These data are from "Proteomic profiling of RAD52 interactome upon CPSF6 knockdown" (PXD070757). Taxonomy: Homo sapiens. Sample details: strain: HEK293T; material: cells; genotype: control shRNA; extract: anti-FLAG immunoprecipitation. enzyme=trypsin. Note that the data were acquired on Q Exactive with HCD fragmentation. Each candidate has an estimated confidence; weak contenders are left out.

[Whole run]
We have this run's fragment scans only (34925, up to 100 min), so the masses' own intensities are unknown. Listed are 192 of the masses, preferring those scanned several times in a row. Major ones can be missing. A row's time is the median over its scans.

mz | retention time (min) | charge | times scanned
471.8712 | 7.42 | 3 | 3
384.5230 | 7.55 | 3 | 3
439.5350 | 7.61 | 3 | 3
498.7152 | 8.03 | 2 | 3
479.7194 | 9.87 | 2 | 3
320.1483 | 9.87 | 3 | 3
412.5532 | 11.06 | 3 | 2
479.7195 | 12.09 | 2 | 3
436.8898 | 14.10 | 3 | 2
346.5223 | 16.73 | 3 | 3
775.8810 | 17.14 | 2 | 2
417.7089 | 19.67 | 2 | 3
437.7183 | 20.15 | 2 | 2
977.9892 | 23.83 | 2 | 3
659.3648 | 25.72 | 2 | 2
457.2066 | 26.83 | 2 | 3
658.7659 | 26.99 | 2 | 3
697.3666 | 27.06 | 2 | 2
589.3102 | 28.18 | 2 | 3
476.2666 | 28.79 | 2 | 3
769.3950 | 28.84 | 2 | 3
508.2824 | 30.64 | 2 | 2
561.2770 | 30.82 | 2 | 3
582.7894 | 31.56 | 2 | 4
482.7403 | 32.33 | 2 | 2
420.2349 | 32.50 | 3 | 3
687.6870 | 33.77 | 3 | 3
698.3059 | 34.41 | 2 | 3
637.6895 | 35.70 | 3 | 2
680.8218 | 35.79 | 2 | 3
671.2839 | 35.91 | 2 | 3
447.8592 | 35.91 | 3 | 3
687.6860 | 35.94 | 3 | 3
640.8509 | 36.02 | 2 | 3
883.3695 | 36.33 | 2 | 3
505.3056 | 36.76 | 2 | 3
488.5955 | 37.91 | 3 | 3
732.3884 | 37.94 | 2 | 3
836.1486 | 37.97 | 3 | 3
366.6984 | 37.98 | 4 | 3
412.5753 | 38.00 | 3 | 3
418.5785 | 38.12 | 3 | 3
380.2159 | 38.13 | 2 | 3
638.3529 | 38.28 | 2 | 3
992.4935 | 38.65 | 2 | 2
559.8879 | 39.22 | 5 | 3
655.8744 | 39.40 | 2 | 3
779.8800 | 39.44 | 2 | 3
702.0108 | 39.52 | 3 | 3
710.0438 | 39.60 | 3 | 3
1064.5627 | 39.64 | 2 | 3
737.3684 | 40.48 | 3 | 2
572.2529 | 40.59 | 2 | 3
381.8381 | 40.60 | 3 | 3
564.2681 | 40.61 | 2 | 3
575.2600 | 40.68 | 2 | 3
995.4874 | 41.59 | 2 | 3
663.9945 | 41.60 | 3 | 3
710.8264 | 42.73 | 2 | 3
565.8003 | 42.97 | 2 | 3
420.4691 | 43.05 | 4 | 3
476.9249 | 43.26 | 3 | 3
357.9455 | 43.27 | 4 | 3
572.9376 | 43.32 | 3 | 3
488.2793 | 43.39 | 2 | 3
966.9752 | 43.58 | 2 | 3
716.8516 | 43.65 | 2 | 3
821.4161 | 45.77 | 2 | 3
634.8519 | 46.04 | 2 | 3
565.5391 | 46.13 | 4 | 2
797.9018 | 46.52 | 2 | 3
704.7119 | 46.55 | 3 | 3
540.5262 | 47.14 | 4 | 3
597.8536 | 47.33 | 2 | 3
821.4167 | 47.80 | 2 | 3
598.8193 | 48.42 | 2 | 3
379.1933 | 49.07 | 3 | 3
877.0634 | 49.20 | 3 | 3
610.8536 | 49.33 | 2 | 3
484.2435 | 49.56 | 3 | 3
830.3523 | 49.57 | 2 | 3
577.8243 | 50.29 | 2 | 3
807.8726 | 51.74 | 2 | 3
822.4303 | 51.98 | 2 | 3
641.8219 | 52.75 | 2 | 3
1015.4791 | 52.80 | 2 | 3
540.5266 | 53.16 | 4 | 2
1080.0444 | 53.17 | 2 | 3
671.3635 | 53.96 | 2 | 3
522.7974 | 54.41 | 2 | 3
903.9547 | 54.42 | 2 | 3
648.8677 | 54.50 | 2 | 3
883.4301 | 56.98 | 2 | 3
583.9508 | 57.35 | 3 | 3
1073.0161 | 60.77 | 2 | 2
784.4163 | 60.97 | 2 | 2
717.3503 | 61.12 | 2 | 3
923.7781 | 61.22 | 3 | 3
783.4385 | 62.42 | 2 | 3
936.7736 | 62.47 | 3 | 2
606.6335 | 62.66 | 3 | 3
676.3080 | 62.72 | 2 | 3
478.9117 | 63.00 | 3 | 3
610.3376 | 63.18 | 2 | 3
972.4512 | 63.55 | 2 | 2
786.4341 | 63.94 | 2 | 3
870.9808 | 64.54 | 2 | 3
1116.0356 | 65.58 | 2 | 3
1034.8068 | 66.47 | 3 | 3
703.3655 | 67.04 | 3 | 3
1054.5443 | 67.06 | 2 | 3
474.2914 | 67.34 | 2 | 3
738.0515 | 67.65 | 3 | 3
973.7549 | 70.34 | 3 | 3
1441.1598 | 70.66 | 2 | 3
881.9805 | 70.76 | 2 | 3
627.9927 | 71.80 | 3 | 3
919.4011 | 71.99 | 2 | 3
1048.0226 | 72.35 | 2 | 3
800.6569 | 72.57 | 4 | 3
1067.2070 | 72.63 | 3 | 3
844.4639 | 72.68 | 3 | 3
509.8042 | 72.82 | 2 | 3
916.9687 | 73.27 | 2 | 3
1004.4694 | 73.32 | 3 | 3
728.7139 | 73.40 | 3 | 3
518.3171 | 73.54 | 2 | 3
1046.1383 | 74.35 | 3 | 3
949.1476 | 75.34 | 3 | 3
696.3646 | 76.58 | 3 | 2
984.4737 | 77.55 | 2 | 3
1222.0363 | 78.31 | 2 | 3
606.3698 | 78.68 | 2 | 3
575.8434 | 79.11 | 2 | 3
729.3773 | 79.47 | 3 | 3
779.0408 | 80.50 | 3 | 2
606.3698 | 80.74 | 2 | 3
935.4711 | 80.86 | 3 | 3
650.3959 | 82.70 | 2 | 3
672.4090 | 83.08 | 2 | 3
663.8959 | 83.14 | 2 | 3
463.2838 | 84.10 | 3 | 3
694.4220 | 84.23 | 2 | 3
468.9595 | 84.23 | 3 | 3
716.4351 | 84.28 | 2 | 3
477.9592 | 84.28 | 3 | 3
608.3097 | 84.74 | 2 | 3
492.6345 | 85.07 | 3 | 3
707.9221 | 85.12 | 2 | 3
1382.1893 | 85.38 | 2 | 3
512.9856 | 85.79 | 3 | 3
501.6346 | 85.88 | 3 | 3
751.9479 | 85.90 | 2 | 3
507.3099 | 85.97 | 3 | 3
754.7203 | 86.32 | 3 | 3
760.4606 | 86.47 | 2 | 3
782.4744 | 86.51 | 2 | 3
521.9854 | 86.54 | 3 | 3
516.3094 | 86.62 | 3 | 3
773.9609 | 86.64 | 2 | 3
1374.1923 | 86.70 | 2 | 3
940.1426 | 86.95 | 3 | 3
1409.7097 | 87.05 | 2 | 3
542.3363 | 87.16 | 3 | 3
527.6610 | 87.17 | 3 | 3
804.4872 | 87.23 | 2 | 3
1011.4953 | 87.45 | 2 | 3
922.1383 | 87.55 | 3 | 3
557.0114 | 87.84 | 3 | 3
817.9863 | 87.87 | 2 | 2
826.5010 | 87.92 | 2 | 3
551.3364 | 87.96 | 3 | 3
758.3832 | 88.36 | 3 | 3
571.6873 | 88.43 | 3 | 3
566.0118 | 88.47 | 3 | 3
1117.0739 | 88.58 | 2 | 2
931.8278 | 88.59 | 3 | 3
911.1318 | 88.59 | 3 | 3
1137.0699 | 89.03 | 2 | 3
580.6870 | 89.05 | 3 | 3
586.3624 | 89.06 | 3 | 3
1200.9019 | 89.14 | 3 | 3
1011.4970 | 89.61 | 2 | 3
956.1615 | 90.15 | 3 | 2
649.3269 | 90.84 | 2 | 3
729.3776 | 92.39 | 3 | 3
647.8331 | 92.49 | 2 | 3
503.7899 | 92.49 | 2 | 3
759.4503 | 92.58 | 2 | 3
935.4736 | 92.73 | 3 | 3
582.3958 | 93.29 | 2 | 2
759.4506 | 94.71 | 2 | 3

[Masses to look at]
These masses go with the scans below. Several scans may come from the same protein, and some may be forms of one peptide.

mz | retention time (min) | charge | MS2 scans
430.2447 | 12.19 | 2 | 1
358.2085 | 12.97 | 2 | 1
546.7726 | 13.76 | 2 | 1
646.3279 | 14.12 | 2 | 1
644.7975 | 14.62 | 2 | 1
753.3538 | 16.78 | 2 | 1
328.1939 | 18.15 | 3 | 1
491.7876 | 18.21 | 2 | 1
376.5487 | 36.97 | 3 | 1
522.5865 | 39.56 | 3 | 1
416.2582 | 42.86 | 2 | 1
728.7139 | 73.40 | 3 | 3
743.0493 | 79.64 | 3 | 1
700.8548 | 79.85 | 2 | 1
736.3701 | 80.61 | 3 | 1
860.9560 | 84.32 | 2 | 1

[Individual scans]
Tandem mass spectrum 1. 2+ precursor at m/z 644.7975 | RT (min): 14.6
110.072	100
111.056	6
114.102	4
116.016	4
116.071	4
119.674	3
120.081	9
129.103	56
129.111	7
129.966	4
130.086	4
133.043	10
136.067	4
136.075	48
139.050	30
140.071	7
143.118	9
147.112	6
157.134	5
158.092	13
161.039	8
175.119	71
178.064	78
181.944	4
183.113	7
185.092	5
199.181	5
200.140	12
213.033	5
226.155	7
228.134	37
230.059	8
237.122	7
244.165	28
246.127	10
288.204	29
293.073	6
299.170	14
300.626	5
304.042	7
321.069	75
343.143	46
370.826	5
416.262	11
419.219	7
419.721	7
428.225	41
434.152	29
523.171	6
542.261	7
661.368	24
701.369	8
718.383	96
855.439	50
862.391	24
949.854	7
Sequence: C[+57.0215]C[+57.0215]IHGSGLQTR - firm
Source protein: dTDP-D-glucose 4,6-dehydratase (TGDS, O95455)
Peak labels: 110.072 = Imm-H | 133.043 = a1 | 158.092 = y1-NH3 | 175.119 = y1 | 293.073 = a2 | 299.170 = int. GLQ | 321.069 = b2 | 419.219 = y8-H2O++ | 428.225 = y8++ | 434.152 = b3 | 661.368 = y6 | 718.383 = y7 | 855.439 = y8

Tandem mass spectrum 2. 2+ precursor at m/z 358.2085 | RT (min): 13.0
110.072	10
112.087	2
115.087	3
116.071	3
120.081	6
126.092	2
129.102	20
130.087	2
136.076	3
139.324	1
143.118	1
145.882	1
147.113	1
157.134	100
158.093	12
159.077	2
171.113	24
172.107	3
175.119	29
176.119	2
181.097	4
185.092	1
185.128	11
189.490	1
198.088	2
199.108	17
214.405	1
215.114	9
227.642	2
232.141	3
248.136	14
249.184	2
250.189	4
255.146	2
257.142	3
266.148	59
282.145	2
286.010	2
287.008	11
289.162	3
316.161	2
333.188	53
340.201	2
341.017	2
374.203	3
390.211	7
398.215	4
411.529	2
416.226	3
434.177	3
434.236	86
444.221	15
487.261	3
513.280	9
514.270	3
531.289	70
Sequence: AIPTTGR - firm
Source protein: DNA replication licensing factor MCM3 (MCM3, P25205) (or a close relative)
Peak labels: 112.087 = Imm-R-NH3 | 157.134 = a2 | 158.093 = y1-NH3 | 159.077 = int. TG | 171.113 = int. PT-CO | 175.119 = y1 | 181.097 = int. PT-H2O | 185.128 = b2 | 199.108 = int. PT | 215.114 = y2-NH3 | 232.141 = y2 | 257.142 = y5-H2O++ | 266.148 = y5++ | 316.161 = y3-NH3 | 333.188 = y3 | 416.226 = y4-H2O | 434.236 = y4 | 513.280 = y5-H2O | 531.289 = y5

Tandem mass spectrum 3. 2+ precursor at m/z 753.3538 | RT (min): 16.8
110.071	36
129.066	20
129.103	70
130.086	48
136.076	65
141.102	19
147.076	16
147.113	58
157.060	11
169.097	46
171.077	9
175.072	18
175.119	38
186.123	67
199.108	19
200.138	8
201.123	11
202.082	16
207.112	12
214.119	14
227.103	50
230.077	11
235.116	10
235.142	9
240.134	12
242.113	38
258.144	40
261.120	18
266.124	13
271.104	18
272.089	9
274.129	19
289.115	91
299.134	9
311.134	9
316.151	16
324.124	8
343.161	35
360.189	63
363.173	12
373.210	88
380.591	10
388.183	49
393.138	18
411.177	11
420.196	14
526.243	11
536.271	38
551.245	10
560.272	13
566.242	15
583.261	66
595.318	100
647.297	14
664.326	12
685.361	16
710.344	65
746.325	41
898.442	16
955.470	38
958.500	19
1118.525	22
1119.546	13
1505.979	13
Sequence: SSNVYGPHQYPEK - firm
Source protein: dTDP-D-glucose 4,6-dehydratase (TGDS, O95455)
Peak labels: 110.071 = Imm-H | 129.103 = y1-H2O | 130.086 = y1-NH3 | 136.076 = Imm-Y | 147.076 = a2 | 147.113 = y1 | 157.060 = b2-H2O | 175.072 = b2 | 258.144 = y2-H2O | 261.120 = a3 | 271.104 = b3-H2O | 272.089 = b3-NH3 | 289.115 = b3 | 360.189 = a4 | 373.210 = y3 | 388.183 = b4 | 420.196 = int. GPHQ | 526.243 = int. PHQY | 536.271 = y4 | 551.245 = b5 | 647.297 = y5-NH3 | 664.326 = y5 | 898.442 = y7 | 955.470 = y8 | 1118.525 = y9

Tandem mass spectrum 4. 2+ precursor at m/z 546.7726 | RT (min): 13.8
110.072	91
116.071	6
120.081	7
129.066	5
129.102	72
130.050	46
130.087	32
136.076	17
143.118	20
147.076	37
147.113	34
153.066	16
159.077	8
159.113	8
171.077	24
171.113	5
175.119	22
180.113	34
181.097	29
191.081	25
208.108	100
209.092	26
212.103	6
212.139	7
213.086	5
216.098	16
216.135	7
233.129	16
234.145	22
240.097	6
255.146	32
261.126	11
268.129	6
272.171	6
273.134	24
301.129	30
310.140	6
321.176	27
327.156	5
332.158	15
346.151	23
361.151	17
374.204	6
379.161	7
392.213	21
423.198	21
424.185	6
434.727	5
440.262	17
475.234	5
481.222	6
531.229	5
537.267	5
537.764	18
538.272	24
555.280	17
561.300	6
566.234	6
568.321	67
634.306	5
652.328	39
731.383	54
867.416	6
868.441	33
Sequence: QPTNPYASSK - good
Source protein: dTDP-D-glucose 4,6-dehydratase (TGDS, O95455)
Peak labels: 129.102 = y1-H2O | 130.087 = y1-NH3 | 136.076 = Imm-Y | 147.113 = y1 | 208.108 = b2-H2O | 209.092 = b2-NH3 | 216.135 = y2-H2O | 234.145 = y2 | 310.140 = b3-NH3 | 321.176 = y3 | 332.158 = int. PYA | 374.204 = y4-H2O | 392.213 = y4 | 423.198 = b4-H2O | 424.185 = b4-NH3 | 537.267 = y5-H2O | 537.764 = p-H2O++ | 555.280 = y5 | 652.328 = y6 | 867.416 = y8

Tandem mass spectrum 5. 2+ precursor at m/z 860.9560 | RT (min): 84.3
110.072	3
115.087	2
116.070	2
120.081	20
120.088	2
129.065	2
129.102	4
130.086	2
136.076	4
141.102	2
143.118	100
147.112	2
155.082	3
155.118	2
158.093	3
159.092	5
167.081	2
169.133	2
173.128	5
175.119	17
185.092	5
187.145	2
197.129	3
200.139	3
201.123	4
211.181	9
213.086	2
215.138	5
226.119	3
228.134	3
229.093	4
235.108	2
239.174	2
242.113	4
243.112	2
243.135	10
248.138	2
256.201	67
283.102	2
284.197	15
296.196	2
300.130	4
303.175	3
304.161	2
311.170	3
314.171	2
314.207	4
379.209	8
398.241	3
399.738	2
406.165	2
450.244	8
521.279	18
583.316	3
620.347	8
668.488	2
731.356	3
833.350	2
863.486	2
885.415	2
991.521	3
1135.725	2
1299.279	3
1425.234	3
Sequence: [+57.0215]-LLNNAFEELVAFQR - fair
Source protein: DNA replication licensing factor MCM3 (MCM3, P25205), if the peptide is right
Peak labels: 120.081 = Imm-F | 143.118 = a1 | 158.093 = y1-NH3 | 175.119 = y1 | 200.139 = int. LN-CO | 215.138 = int. EL-CO | 228.134 = int. LN | 229.093 = int. NN | 243.135 = int. EL | 256.201 = a2 | 284.197 = b2 | 300.130 = int. NNA | 303.175 = y2 | 398.241 = b3 | 450.244 = y3 | 521.279 = y4 | 583.316 = b5 | 620.347 = y5 | 991.521 = y8

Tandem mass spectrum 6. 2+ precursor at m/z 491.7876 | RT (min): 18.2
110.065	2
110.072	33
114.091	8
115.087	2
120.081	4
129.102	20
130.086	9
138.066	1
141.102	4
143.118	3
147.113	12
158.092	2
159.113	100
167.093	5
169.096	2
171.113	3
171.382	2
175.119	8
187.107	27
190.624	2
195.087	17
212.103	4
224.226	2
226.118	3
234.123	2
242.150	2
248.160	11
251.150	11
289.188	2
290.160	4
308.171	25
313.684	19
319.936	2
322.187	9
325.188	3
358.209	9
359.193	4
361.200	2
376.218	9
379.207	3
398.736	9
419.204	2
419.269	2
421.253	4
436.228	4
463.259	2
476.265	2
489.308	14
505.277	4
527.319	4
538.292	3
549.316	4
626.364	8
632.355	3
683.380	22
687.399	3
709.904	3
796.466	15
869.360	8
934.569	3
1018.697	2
Sequence: SVIGHLQTK - firm
Source protein: Isocitrate dehydrogenase [NAD] subunit beta, mitochondrial (IDH3B, O43837)
Peak labels: 110.072 = Imm-H | 129.102 = y1-H2O | 130.086 = y1-NH3 | 143.118 = int. IG-CO | 147.113 = y1 | 159.113 = a2 | 167.093 = int. GH-CO | 169.096 = b2-H2O | 171.113 = int. IG | 187.107 = b2 | 195.087 = int. GH | 242.150 = int. LQ | 248.160 = y2 | 251.150 = int. HL | 308.171 = int. IGH | 313.684 = y5++ | 358.209 = y3-H2O | 359.193 = y3-NH3 | 376.218 = y3 | 379.207 = int. HLQ | 398.736 = y7++ | 421.253 = int. IGHL | 436.228 = int. GHLQ | 476.265 = b5-H2O | 626.364 = y5 | 683.380 = y6 | 796.466 = y7

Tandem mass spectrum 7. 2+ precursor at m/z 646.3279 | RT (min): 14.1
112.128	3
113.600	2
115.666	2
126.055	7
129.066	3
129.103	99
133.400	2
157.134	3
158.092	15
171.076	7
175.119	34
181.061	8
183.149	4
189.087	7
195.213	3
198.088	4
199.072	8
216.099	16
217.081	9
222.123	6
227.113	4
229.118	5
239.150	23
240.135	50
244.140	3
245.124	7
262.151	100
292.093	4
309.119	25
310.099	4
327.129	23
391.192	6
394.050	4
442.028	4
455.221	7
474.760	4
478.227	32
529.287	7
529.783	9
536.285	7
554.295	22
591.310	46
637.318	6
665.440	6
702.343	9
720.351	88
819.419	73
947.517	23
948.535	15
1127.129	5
Sequence: ESQKVELSESR - firm
Source protein: DNA replication licensing factor MCM3 (MCM3, P25205)
Peak labels: 158.092 = y1-NH3 | 175.119 = y1 | 189.087 = a2 | 198.088 = int. SQ-H2O | 199.072 = b2-H2O | 216.099 = int. SQ | 217.081 = b2 | 229.118 = int. VE | 244.140 = y2-H2O | 245.124 = y2-NH3 | 262.151 = y2 | 327.129 = b3-H2O | 391.192 = y3 | 455.221 = b4-H2O | 478.227 = y4 | 529.287 = y9-H2O++ | 529.783 = y9-NH3++ | 554.295 = b5-H2O | 591.310 = y5 | 637.318 = p-H2O++ | 702.343 = y6-H2O | 720.351 = y6 | 819.419 = y7 | 947.517 = y8

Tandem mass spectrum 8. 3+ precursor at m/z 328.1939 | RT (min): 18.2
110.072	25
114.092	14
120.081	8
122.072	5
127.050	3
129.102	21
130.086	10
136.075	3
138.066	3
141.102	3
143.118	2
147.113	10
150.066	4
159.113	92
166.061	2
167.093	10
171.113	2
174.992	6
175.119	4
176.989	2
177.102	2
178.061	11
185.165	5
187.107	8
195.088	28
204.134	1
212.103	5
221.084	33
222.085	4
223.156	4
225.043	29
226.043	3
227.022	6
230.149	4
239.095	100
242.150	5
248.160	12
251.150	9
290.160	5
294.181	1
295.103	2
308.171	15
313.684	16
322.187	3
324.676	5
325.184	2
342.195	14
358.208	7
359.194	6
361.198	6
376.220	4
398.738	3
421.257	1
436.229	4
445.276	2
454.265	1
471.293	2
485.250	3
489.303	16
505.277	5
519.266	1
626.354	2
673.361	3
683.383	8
Same neutral mass as scan 6, at another charge and at about the same time. The peaks in common include that scan's b2, y1, y2, y3, y5++, y6 and y7++.
Sequence: SVIGHLQTK - firm
Source protein: Isocitrate dehydrogenase [NAD] subunit beta, mitochondrial (IDH3B, O43837)
Peak labels: 110.072 = Imm-H | 129.102 = y1-H2O | 130.086 = y1-NH3 | 147.113 = y1 | 159.113 = a2 | 187.107 = b2 | 230.149 = y2-H2O | 248.160 = y2 | 308.171 = int. IGH | 313.684 = y5++ | 322.187 = p-H2O+++ | 342.195 = y6++ | 358.208 = y3-H2O | 359.194 = y3-NH3 | 376.220 = y3 | 398.738 = y7++ | 421.257 = int. IGHL | 436.229 = int. GHLQ | 471.293 = y4-H2O | 489.303 = y4 | 683.383 = y6

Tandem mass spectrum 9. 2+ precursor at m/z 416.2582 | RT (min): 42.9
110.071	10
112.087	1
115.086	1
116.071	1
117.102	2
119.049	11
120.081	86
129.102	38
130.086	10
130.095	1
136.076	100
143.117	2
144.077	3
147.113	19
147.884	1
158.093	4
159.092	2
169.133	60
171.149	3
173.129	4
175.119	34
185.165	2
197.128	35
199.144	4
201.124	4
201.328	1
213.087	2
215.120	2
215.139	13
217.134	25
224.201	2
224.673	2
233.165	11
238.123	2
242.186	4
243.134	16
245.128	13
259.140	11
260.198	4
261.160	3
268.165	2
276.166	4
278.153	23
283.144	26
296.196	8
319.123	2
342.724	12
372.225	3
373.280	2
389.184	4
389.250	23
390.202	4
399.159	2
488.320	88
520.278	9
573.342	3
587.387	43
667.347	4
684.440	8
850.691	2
Sequence: FPVVITR - firm
Source protein: dTDP-D-glucose 4,6-dehydratase (TGDS, O95455)
Peak labels: 112.087 = Imm-R-NH3 | 120.081 = Imm-F | 158.093 = y1-NH3 | 169.133 = int. PV-CO | 171.149 = int. VV-CO | 175.119 = y1 | 197.128 = int. PV | 199.144 = int. VV | 215.139 = int. IT | 217.134 = a2 | 245.128 = b2 | 259.140 = y2-NH3 | 276.166 = y2 | 296.196 = int. PVV | 342.724 = y6++ | 372.225 = y3-NH3 | 389.250 = y3 | 488.320 = y4 | 587.387 = y5 | 684.440 = y6

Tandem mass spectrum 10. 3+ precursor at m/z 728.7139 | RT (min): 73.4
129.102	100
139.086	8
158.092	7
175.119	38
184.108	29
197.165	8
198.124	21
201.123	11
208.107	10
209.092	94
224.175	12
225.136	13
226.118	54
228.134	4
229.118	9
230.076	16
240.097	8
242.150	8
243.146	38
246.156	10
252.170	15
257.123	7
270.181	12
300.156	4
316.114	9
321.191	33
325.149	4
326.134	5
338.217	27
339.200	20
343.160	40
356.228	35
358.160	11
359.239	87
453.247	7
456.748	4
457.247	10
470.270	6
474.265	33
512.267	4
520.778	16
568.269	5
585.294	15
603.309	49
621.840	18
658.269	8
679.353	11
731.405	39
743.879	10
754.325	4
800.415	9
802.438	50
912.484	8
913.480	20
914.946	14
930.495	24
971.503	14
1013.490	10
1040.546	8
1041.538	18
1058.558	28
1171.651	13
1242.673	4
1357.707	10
Sequence: NKLNDLEDALQQAKEDLAR - firm
Source protein: Keratin, type II cytoskeletal 1 (KRT1, P04264) (or a close relative), a common contaminant
Peak labels: 158.092 = y1-NH3 | 175.119 = y1 | 201.123 = int. DL-CO | 225.136 = b2-H2O | 226.118 = b2-NH3 | 228.134 = int. LN | 229.118 = int. DL | 230.076 = int. ND | 242.150 = int. LQ | 243.146 = b2 | 246.156 = y2 | 257.123 = int. QQ | 300.156 = int. DAL | 316.114 = int. EDA | 338.217 = b3-H2O | 339.200 = b3-NH3 | 343.160 = int. LND | 356.228 = b3 | 358.160 = int. DLE | 359.239 = y3 | 453.247 = b4-NH3 | 456.748 = y8-H2O++ | 457.247 = y4-NH3 | 470.270 = b4 | 474.265 = y4 | 520.778 = y9-H2O++ | 568.269 = b5-NH3 | 585.294 = b5 | 603.309 = y5 | 621.840 = y11++ | 679.353 = y12++ | 731.405 = y6 | 743.879 = y13++ | 800.415 = y14++ | 802.438 = y7 | 912.484 = y8-H2O | 913.480 = y8-NH3 | 914.946 = y16++ | 930.495 = y8 | 971.503 = y17++ | 1013.490 = b9 | 1040.546 = y9-H2O | 1041.538 = y9-NH3 | 1058.558 = y9 | 1171.651 = y10 | 1242.673 = y11 | 1357.707 = y12

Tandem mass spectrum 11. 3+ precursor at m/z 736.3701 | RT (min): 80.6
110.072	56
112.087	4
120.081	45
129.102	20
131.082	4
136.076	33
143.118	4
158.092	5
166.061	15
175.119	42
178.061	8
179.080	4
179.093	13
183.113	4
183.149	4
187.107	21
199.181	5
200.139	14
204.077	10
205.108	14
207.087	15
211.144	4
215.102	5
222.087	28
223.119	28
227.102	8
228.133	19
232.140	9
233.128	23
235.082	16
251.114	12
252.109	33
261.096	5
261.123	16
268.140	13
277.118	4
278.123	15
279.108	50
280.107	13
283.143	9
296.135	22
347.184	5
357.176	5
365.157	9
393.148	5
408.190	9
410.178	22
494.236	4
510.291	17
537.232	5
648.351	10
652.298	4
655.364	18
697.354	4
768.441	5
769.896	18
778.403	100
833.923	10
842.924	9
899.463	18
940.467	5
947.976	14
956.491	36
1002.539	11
Sequence: [+57.0215]-THNLEPYFESFINNLRR - speculative; alternatively TH[+57.0215]NLEPYFESFINNLRR - speculative
Positional isomers that this scan does not fully resolve.
Source protein: Keratin, type II cytoskeletal 1 (KRT1, P04264) (or a close relative), a common contaminant, if the peptide is right
Peak labels for the leading candidate: 110.072 = Imm-H | 112.087 = Imm-R-NH3 | 120.081 = Imm-F | 131.082 = a1 | 136.076 = Imm-Y | 158.092 = y1-NH3 | 175.119 = y1 | 200.139 = int. NL-CO | 227.102 = int. EP | 228.133 = int. NL | 233.128 = int. PY-CO | 252.109 = int. HN | 261.123 = int. PY | 268.140 = a2 | 277.118 = int. FE | 278.123 = b2-H2O | 296.135 = b2 | 357.176 = int. NLE | 393.148 = b3-NH3 | 408.190 = int. PYF | 410.178 = b3 | 494.236 = int. HNLE | 510.291 = y8++ | 537.232 = int. EPYF | 648.351 = y10++ | 652.298 = b5 | 655.364 = y5-NH3 | 768.441 = y6-NH3 | 769.896 = y12-NH3++ | 778.403 = y12++ | 833.923 = y13-H2O++ | 842.924 = y13++ | 899.463 = y14++ | 947.976 = y15-NH3++ | 956.491 = y15++ | 1002.539 = y8-NH3

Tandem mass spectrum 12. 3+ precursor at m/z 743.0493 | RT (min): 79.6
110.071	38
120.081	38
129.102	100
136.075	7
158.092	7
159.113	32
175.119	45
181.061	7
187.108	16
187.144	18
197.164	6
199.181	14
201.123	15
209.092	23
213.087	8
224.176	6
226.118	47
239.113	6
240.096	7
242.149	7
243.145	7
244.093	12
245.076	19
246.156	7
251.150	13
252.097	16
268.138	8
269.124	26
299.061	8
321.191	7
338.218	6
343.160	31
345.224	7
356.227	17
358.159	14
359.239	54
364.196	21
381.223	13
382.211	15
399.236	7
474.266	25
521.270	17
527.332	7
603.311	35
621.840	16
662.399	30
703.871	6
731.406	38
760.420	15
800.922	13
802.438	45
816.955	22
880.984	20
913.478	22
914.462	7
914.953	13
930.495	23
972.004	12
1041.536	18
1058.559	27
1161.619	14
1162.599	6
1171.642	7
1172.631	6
Against scan 10, the neutral mass is about 43.01 Da heavier. Shared peaks include that scan's y5, y6, y7, y8, y9, y10, y11++ and y16++. Moved by the same mass: that scan's b3 to 399.236.
Sequence: [+43.0058]-NKLNDLEDALQQAKEDLAR - good
Source protein: Keratin, type II cytoskeletal 1 (KRT1, P04264) (or a close relative), a common contaminant
Peak labels: 158.092 = y1-NH3 | 175.119 = y1 | 246.156 = y2 | 268.138 = b2-H2O | 269.124 = b2-NH3 | 343.160 = int. LND | 356.227 = int. KLN | 358.159 = int. DLE | 359.239 = y3 | 381.223 = b3-H2O | 382.211 = b3-NH3 | 399.236 = b3 | 474.266 = y4 | 521.270 = y9-NH3++ | 603.311 = y5 | 621.840 = y11++ | 731.406 = y6 | 802.438 = y7 | 913.478 = y8-NH3 | 914.953 = y16++ | 930.495 = y8 | 1041.536 = y9-NH3 | 1058.559 = y9 | 1171.642 = y10

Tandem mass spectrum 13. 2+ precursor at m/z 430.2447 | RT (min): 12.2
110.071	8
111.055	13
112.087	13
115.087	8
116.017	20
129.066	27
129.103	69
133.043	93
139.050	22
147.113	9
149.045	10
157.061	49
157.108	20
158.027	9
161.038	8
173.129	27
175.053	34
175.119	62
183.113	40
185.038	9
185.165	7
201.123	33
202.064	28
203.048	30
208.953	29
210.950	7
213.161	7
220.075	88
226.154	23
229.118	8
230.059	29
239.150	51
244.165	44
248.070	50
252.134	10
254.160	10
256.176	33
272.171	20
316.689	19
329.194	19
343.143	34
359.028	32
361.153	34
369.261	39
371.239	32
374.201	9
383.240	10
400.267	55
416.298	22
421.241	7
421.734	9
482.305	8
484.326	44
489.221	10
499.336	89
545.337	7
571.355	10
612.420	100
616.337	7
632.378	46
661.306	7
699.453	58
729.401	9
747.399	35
Sequence: C[+57.0215]SLVRPK - firm
Source protein: DNA replication licensing factor MCM3 (MCM3, P25205)
Peak labels: 112.087 = Imm-R-NH3 | 129.103 = y1-H2O | 133.043 = a1 | 147.113 = y1 | 220.075 = a2 | 226.154 = y2-H2O | 230.059 = b2-H2O | 244.165 = y2 | 248.070 = b2 | 343.143 = b3-H2O | 361.153 = b3 | 369.261 = int. LVR | 383.240 = y3-NH3 | 400.267 = y3 | 421.241 = p-H2O++ | 421.734 = p-NH3++ | 482.305 = y4-NH3 | 499.336 = y4 | 612.420 = y5 | 699.453 = y6

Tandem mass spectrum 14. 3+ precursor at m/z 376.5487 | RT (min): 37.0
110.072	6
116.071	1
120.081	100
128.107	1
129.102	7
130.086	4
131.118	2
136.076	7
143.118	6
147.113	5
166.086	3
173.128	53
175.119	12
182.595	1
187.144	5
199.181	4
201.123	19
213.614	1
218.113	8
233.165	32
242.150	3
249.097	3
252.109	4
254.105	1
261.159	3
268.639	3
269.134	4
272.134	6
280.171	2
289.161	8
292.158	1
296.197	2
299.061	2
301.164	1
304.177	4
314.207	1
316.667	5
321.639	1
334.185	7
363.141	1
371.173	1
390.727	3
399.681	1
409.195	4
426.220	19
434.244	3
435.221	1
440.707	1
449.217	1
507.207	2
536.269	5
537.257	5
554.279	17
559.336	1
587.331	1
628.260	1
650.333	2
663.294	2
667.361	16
Sequence: FISLLQHNR - firm
Source protein: dTDP-D-glucose 4,6-dehydratase (TGDS, O95455)
Peak labels: 110.072 = Imm-H | 120.081 = Imm-F | 173.128 = int. IS-CO | 175.119 = y1 | 201.123 = int. IS | 213.614 = y3++ | 233.165 = a2 | 242.150 = int. LQ | 252.109 = int. HN | 261.159 = b2 | 272.134 = y2-NH3 | 289.161 = y2 | 296.197 = int. ISL-H2O | 314.207 = int. ISL | 334.185 = y5++ | 390.727 = y6++ | 409.195 = y3-NH3 | 426.220 = y3 | 434.244 = y7++ | 536.269 = y4-H2O | 537.257 = y4-NH3 | 554.279 = y4 | 650.333 = y5-NH3 | 667.361 = y5

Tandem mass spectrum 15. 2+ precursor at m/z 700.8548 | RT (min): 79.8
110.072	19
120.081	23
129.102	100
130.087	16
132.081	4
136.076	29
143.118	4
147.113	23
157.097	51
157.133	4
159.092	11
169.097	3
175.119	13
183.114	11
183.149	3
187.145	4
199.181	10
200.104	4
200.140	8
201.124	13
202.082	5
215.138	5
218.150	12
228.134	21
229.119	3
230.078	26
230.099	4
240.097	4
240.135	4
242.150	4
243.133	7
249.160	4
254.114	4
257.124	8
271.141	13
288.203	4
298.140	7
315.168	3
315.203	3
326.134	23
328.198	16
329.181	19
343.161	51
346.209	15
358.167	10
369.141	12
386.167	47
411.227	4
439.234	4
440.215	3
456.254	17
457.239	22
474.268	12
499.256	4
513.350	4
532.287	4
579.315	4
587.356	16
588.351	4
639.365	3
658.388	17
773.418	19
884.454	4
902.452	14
Sequence: [+43.0058]-LNDLEDALQQAK - good
Source protein: Keratin, type II cytoskeletal 1 (KRT1, P04264) (or a close relative), a common contaminant
Peak labels: 129.102 = a1 | 130.087 = y1-NH3 | 147.113 = y1 | 157.097 = b1 | 200.104 = int. QA | 200.140 = y2-H2O | 201.124 = y2-NH3 | 202.082 = int. ND-CO | 215.138 = int. LE-CO | 218.150 = y2 | 229.119 = int. DL | 230.078 = int. ND | 242.150 = int. LQ | 243.133 = int. LE | 254.114 = b2-NH3 | 257.124 = int. QQ | 271.141 = b2 | 328.198 = y3-H2O | 329.181 = y3-NH3 | 343.161 = int. NDL | 346.209 = y3 | 369.141 = b3-NH3 | 386.167 = b3 | 456.254 = y4-H2O | 457.239 = y4-NH3 | 474.268 = y4 | 499.256 = b4 | 587.356 = y5 | 658.388 = y6 | 773.418 = y7 | 884.454 = y8-H2O | 902.452 = y8

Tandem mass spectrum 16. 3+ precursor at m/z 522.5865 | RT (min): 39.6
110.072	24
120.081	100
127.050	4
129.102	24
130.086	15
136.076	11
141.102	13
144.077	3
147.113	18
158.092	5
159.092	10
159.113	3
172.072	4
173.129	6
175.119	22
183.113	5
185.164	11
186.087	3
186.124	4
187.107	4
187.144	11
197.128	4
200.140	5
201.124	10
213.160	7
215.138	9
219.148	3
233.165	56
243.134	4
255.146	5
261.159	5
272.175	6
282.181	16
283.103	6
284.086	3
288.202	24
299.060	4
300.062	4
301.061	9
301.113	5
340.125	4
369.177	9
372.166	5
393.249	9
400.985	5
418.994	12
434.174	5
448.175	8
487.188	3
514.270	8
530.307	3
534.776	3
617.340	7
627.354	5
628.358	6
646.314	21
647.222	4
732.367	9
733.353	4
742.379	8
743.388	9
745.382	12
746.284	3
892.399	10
Sequence: FIQGDIC[+57.0215]DSHFVK - firm
Source protein: dTDP-D-glucose 4,6-dehydratase (TGDS, O95455)
Peak labels: 110.072 = Imm-H | 120.081 = Imm-F | 129.102 = y1-H2O | 130.086 = y1-NH3 | 147.113 = y1 | 197.128 = y3++ | 233.165 = a2 | 261.159 = b2 | 301.113 = int. QGD | 340.125 = int. DSH | 372.166 = int. SHF | 393.249 = y3 | 530.307 = y4 | 617.340 = y5 | 732.367 = y6 | 892.399 = y7

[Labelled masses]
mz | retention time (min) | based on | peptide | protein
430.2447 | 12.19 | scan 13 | C[+57.0215]SLVRPK | MCM3
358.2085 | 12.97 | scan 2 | AIPTTGR | MCM3 (or a close relative)
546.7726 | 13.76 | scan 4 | QPTNPYASSK | TGDS
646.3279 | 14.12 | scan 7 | ESQKVELSESR | MCM3
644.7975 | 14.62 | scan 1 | C[+57.0215]C[+57.0215]IHGSGLQTR | TGDS
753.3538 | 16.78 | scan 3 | SSNVYGPHQYPEK | TGDS
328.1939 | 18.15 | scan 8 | SVIGHLQTK | IDH3B
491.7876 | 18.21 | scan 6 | SVIGHLQTK | IDH3B
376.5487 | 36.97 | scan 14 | FISLLQHNR | TGDS
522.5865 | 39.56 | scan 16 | FIQGDIC[+57.0215]DSHFVK | TGDS
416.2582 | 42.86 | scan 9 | FPVVITR | TGDS
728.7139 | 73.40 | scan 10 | NKLNDLEDALQQAKEDLAR | KRT1 (or a close relative), a contaminant
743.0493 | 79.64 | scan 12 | [+43.0058]-NKLNDLEDALQQAKEDLAR | KRT1 (or a close relative), a contaminant
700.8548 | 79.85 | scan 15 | [+43.0058]-LNDLEDALQQAK | KRT1 (or a close relative), a contaminant
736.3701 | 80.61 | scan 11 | [+57.0215]-THNLEPYFESFINNLRR (only a guess) | KRT1 (or a close relative), a contaminant, if the peptide is right
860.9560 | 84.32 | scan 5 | [+57.0215]-LLNNAFEELVAFQR (uncertain) | MCM3, if the peptide is right

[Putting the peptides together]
- Scans 1, 3, 4, 9, 14 and 16: 6 peptides of dTDP-D-glucose 4,6-dehydratase (TGDS, O95455). These scans cover residues 72-84, 161-170, 186-205, 210-218 and 220-230 of its 350 residues.
- Scans 2, 7 and 13: 3 peptides of DNA replication licensing factor MCM3 (MCM3, P25205). These scans cover residues 134-140, 365-371 and 733-743 of its 808 residues. 1 of the peptides could also come from a close relative. Scan 5 may belong here too.
- Scans 10, 12 and 15: 2 peptides of Keratin, type II cytoskeletal 1 (KRT1, P04264), a common contaminant. These scans cover residues 442-460 of its 644 residues. Scan 11 may belong here too.